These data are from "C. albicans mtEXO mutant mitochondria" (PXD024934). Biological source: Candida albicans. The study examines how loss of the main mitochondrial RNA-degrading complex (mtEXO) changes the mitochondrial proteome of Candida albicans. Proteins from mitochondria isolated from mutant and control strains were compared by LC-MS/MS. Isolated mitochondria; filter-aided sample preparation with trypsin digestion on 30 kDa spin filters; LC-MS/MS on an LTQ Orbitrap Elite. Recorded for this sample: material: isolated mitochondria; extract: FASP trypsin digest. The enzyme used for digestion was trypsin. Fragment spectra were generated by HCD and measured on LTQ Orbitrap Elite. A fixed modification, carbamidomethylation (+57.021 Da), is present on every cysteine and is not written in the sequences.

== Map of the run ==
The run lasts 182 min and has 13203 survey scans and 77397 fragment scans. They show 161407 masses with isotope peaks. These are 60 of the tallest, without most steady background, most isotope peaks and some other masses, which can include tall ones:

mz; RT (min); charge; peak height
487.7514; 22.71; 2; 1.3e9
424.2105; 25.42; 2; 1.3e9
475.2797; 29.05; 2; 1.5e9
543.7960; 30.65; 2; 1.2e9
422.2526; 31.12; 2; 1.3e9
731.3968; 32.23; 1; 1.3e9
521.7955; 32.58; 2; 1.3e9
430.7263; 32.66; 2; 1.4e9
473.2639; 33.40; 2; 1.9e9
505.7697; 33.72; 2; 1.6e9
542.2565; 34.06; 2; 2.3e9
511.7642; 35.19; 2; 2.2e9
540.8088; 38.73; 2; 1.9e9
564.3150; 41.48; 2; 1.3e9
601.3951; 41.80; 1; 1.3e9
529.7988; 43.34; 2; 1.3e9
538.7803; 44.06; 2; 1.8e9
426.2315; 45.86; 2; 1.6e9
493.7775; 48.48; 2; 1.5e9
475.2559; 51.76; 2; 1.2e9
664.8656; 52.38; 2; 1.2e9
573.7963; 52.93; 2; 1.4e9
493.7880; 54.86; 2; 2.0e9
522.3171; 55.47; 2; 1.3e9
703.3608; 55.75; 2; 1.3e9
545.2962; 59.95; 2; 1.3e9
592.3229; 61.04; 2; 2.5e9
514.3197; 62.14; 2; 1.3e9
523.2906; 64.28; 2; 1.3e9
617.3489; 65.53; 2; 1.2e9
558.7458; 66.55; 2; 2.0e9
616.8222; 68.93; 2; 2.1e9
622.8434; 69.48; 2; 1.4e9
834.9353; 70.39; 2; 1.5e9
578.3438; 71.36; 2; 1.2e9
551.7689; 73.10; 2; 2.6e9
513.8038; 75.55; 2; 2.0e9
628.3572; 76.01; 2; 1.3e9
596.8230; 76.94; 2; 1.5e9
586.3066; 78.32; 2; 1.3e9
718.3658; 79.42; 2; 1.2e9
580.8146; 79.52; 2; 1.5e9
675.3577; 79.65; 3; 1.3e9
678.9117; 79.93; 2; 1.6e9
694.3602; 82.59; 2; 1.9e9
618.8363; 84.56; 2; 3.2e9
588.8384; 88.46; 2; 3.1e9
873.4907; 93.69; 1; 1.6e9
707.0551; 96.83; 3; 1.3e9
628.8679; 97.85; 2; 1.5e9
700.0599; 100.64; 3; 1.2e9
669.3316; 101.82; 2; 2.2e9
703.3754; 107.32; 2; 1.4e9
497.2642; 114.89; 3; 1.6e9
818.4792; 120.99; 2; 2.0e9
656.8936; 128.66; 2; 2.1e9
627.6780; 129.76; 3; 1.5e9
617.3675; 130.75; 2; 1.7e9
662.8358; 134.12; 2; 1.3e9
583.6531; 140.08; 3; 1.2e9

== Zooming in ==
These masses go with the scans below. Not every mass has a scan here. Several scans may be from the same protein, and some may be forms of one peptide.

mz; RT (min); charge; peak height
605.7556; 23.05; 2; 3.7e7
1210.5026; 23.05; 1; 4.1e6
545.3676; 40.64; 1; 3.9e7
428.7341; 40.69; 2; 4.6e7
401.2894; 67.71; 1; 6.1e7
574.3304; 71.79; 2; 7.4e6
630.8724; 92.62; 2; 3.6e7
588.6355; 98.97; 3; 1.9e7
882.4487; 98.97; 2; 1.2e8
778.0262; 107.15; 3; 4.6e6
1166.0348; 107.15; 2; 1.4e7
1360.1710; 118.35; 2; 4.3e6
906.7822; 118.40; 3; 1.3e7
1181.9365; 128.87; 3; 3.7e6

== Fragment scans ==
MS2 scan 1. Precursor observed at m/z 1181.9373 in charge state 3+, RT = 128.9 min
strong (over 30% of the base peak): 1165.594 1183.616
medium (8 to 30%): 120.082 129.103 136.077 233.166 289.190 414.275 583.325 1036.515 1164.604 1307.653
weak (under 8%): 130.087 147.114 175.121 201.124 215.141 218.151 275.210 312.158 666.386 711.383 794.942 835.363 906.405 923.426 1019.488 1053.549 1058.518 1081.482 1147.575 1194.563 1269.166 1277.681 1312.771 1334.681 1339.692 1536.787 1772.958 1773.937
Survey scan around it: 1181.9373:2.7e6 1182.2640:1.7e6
Top hit: IFNEDGTVEIGYVTSGSPSPTLGGNIAQAYIDKK at M+2
Assignment confidence: tentative, 60%
Peak annotations: {"120.082": "F immonium", "129.103": "y1-H2O", "130.087": "y1-NH3", "136.077": "Y immonium", "147.114": "y1", "233.166": "a2", "275.210": "y2", "666.386": "y5", "794.942": "y15++", "1269.166": "y25++", "1277.681": "y12", "1772.958": "y17"}

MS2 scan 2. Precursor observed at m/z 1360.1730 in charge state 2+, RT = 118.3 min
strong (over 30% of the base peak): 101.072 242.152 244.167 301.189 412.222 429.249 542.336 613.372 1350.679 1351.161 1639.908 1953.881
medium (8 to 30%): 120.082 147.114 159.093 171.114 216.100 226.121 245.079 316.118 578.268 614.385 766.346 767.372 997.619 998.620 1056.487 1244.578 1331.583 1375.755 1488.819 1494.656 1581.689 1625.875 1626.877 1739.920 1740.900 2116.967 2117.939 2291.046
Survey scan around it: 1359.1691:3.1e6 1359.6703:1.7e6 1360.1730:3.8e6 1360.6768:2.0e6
Top hit: DEASQFNSVNHNTFEGTLLAIQGPK at M+2
Assignment confidence: good, 95%
Peak annotations: {"101.072": "Q immonium", "120.082": "F immonium", "147.114": "y1", "216.100": "internal SQ", "242.152": "internal IQ", "244.167": "y2", "245.079": "b2", "301.189": "y3", "316.118": "b3", "412.222": "y4-NH3", "429.249": "y4", "542.336": "y5", "613.372": "y6", "997.619": "y10", "998.620": "y10 isotope", "1488.819": "y14", "1625.875": "y15", "1626.877": "y15 isotope", "1739.920": "y16"}

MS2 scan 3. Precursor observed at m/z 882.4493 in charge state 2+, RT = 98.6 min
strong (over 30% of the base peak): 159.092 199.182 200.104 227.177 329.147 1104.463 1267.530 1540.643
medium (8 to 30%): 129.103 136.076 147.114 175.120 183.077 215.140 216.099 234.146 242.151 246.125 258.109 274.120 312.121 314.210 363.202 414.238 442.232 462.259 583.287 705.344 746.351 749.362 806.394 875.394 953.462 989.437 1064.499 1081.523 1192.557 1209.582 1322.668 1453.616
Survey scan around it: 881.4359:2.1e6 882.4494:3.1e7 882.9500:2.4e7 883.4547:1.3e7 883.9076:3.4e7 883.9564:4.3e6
Top hit: AQEILQQFTNEDLSK
Assignment confidence: firm, 99%
Peak annotations: {"129.103": "y1-H2O", "147.114": "y1", "183.077": "b2-NH3", "199.182": "internal IL-CO", "200.104": "b2", "216.099": "internal TN", "227.177": "internal IL", "234.146": "y2", "242.151": "internal LQ", "258.109": "internal QE", "312.121": "b3-NH3", "329.147": "b3", "414.238": "a4", "442.232": "b4", "462.259": "y4", "705.344": "y6", "806.394": "y7", "953.462": "y8", "1064.499": "y9-NH3", "1081.523": "y9", "1192.557": "y10-NH3", "1209.582": "y10", "1322.668": "y11"}

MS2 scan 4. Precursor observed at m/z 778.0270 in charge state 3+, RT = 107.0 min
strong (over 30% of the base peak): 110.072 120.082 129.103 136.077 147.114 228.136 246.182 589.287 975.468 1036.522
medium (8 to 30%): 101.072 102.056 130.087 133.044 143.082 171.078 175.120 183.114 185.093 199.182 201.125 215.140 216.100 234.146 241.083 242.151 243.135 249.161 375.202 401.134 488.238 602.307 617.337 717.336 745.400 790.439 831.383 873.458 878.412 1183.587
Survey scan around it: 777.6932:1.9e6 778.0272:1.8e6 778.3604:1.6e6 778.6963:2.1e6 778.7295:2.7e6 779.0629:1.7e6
Top hit: SGYTGEDGFELSIPSTTPEESK at M+1
Assignment confidence: tentative, 60%
Peak annotations: {"102.056": "E immonium", "120.082": "F immonium", "129.103": "y1-H2O", "130.087": "y1-NH3", "136.077": "Y immonium", "147.114": "y1", "234.146": "y2", "488.238": "y9++", "589.287": "y5", "878.412": "y8", "975.468": "y9"}

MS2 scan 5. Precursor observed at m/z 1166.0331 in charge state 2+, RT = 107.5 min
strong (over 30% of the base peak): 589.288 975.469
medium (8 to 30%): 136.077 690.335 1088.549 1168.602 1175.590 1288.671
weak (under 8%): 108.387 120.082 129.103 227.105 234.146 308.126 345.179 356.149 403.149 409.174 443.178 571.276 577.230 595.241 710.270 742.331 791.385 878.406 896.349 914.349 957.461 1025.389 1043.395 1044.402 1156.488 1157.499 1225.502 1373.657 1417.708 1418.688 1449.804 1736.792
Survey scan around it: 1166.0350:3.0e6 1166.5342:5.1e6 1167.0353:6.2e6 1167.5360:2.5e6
Top hit: SGYTGEDGFELSIPSTTPEESK
Assignment confidence: firm, 99%
Peak annotations: {"120.082": "F immonium", "129.103": "y1-H2O", "136.077": "Y immonium", "227.105": "internal PE", "234.146": "y2", "308.126": "b3", "345.179": "y3-H2O", "356.149": "internal PEE", "403.149": "internal TGED", "409.174": "b4", "443.178": "internal PEES", "571.276": "y5-H2O", "577.230": "b6-H2O", "589.288": "y5", "595.241": "b6", "690.335": "y6", "710.270": "b7", "791.385": "y7", "878.406": "y8", "896.349": "b9-H2O", "914.349": "b9", "957.461": "y9-H2O", "975.469": "y9", "1025.389": "b10-H2O", "1043.395": "b10", "1044.402": "b10 isotope", "1088.549": "y10", "1156.488": "b11", "1157.499": "b11 isotope", "1175.590": "y11", "1225.502": "b12-H2O", "1288.671": "y12", "1417.708": "y13"}

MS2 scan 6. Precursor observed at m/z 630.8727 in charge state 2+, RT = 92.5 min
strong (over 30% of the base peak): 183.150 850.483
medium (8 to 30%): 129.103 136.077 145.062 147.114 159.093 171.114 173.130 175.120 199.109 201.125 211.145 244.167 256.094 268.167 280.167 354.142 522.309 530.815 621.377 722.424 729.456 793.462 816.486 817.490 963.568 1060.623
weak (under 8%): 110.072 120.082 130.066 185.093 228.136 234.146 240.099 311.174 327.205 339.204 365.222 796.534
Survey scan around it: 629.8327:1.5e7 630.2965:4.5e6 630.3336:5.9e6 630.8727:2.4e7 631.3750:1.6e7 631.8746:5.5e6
Top hit: LSPIGATVYLAR
Assignment confidence: firm, 99%
Peak annotations: {"136.077": "Y immonium", "171.114": "internal IG", "173.130": "a2", "175.120": "y1", "183.150": "internal PI-CO", "185.093": "internal SP", "201.125": "b2", "211.145": "internal PI", "268.167": "internal PIG", "280.167": "b3-H2O", "339.204": "internal PIGA", "522.309": "y4", "530.815": "y10++", "621.377": "y5", "722.424": "y6", "793.462": "y7", "850.483": "y8", "963.568": "y9", "1060.623": "y10"}

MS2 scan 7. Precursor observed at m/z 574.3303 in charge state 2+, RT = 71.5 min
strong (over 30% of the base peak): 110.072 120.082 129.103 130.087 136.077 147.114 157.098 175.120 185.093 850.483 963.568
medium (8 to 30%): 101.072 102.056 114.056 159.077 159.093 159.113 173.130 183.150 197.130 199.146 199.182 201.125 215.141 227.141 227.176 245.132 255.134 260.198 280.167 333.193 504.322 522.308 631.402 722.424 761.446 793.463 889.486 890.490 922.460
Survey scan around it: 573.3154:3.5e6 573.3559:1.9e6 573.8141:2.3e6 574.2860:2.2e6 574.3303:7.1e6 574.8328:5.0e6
Relative to scan 6, this peptide measures about 113.08 Da lighter. Recurring here: scan 6's y1, y4, y6, y7, y8 and y9.
Top hit: SPIGATVYLAR
Assignment confidence: firm, 99%
Peak annotations: {"136.077": "Y immonium", "157.098": "a2", "175.120": "y1", "185.093": "b2", "280.167": "b3-H2O", "522.308": "y4", "722.424": "y6", "793.463": "y7", "850.483": "y8", "963.568": "y9"}

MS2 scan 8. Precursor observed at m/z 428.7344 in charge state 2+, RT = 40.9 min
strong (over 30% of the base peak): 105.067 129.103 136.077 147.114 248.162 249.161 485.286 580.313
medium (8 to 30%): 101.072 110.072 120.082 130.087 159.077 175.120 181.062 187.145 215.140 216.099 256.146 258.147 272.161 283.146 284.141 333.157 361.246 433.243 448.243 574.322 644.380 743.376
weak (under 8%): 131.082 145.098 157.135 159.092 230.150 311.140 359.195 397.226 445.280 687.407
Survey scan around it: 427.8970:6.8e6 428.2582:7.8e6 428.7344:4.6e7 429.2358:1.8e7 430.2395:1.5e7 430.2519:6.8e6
Top hit: IYFGQTK
Assignment confidence: firm, 99%
Peak annotations: {"101.072": "Q immonium", "120.082": "F immonium", "129.103": "y1-H2O", "130.087": "y1-NH3", "136.077": "Y immonium", "147.114": "y1", "230.150": "y2-H2O", "248.162": "y2", "249.161": "a2", "283.146": "internal YF-CO", "311.140": "internal YF", "333.157": "internal FGQ", "359.195": "y3-NH3", "433.243": "y4", "580.313": "y5", "743.376": "y6"}

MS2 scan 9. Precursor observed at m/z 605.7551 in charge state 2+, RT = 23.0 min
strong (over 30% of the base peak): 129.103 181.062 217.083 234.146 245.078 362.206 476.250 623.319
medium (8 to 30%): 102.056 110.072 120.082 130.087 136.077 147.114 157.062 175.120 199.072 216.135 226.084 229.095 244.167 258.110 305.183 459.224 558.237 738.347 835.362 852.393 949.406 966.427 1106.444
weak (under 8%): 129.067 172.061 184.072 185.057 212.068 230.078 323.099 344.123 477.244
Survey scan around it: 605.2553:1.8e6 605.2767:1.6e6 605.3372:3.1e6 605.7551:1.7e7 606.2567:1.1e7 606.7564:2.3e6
Top hit: DENNDFNGASK
Assignment confidence: firm, 99%
Peak annotations: {"102.056": "E immonium", "120.082": "F immonium", "129.067": "internal GA", "129.103": "y1-H2O", "130.087": "y1-NH3", "147.114": "y1", "216.135": "y2-H2O", "217.083": "a2", "229.095": "internal NN", "230.078": "internal ND", "234.146": "y2", "245.078": "b2", "305.183": "y3", "344.123": "internal NND", "362.206": "y4", "459.224": "y5-NH3", "476.250": "y5", "623.319": "y6", "738.347": "y7", "835.362": "y8-NH3", "852.393": "y8", "949.406": "y9-NH3", "966.427": "y9"}

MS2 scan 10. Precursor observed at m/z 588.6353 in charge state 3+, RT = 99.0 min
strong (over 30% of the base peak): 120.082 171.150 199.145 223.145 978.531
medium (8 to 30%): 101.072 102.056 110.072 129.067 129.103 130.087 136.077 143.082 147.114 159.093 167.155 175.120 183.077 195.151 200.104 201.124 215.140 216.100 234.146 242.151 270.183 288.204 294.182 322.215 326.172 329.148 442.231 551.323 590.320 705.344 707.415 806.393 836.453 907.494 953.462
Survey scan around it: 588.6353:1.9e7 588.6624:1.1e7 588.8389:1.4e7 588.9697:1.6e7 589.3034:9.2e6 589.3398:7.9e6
Same neutral mass as scan 3, at another charge and at about the same time. Shared peaks include scan 3's b2, b3, b4, y1, y2, y6, y7 and y8.
Top hit: AQEILQQFTNEDLSK
Assignment confidence: firm, 99%
Peak annotations: {"101.072": "Q immonium", "102.056": "E immonium", "120.082": "F immonium", "129.103": "y1-H2O", "130.087": "y1-NH3", "147.114": "y1", "183.077": "b2-NH3", "200.104": "b2", "234.146": "y2", "329.148": "b3", "442.231": "b4", "705.344": "y6", "806.393": "y7", "953.462": "y8"}
Apparently also in the isolation window: VVAAEGVGSLFK/2 at m/z 588.84, with b2 199.145, b3 270.183, y2 294.182, y5 551.323, y7 707.415, y8 836.453, y9 907.494, y10 978.531

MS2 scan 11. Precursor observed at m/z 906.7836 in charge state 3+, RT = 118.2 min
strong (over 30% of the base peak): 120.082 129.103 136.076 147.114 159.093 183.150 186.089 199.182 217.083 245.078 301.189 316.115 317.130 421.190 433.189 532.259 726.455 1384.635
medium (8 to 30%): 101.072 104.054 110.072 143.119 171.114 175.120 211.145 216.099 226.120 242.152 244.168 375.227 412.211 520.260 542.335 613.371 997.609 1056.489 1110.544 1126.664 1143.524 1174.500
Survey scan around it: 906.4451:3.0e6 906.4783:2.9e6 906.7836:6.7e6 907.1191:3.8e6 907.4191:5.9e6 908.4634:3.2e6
Top hit: DEASQFNSVNHNTFEGTLLAIQGPK at M+1
Assignment confidence: good, 85%
Peak annotations: {"101.072": "Q immonium", "110.072": "H immonium", "120.082": "F immonium", "129.103": "y1-H2O", "147.114": "y1", "217.083": "a2", "244.168": "y2", "245.078": "b2", "301.189": "y3", "316.115": "b3", "542.335": "y5", "613.371": "y6", "726.455": "y7", "997.609": "y10", "1126.664": "y11"}

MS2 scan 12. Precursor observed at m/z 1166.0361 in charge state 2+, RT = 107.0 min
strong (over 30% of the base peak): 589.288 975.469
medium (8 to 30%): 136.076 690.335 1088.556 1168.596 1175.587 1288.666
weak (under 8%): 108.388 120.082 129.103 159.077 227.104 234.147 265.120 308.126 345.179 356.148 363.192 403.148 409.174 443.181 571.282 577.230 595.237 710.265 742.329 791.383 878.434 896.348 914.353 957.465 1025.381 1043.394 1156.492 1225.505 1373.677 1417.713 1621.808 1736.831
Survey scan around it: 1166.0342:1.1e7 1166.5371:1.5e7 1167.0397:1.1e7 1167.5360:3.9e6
Same precursor as scan 5. The peaks in common include scan 5's y5, y6, y7, y9, y10, y11, y12 and y13.
Top hit: SGYTGEDGFELSIPSTTPEESK
Assignment confidence: firm, 99%
Peak annotations: {"120.082": "F immonium", "129.103": "y1-H2O", "136.076": "Y immonium", "159.077": "internal TG", "227.104": "internal PE", "234.147": "y2", "265.120": "internal YT", "308.126": "b3", "345.179": "y3-H2O", "356.148": "internal PEE", "363.192": "y3", "403.148": "internal TGED", "409.174": "b4", "443.181": "internal PEES", "571.282": "y5-H2O", "577.230": "b6-H2O", "589.288": "y5", "595.237": "b6", "690.335": "y6", "710.265": "b7", "791.383": "y7", "896.348": "b9-H2O", "914.353": "b9", "957.465": "y9-H2O", "975.469": "y9", "1025.381": "b10-H2O", "1043.394": "b10", "1088.556": "y10", "1156.492": "b11", "1175.587": "y11", "1225.505": "b12-H2O", "1288.666": "y12", "1417.713": "y13", "1621.808": "y15", "1736.831": "y16"}

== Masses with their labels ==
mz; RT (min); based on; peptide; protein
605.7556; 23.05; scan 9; DENNDFNGASK; GCV1
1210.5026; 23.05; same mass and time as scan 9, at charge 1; DENNDFNGASK; GCV1
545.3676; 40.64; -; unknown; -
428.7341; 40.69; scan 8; IYFGQTK; GCV1
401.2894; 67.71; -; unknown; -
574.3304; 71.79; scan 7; SPIGATVYLAR; GCV1
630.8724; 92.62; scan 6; LSPIGATVYLAR; GCV1
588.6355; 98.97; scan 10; AQEILQQFTNEDLSK; GCV1
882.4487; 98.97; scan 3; AQEILQQFTNEDLSK; GCV1
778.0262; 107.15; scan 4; SGYTGEDGFELSIPSTTPEESK at M+1 (uncertain); GCV1, if the peptide is right
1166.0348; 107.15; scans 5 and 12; SGYTGEDGFELSIPSTTPEESK; GCV1
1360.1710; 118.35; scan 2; DEASQFNSVNHNTFEGTLLAIQGPK at M+2; GCV1
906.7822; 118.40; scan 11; DEASQFNSVNHNTFEGTLLAIQGPK at M+1; GCV1
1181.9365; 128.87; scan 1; IFNEDGTVEIGYVTSGSPSPTLGGNIAQAYIDKK at M+2 (uncertain); GCV1, if the peptide is right

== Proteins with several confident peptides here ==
- Scans 2, 3, 5, 6, 7, 8, 9, 10, 11 and 12: 7 peptides of Aminomethyltransferase (GCV1, A0A1D8PPW9). These scans cover residues 142-188, 192-225 and 287-297 of its 394 residues. Scans 1 and 4 may belong here too.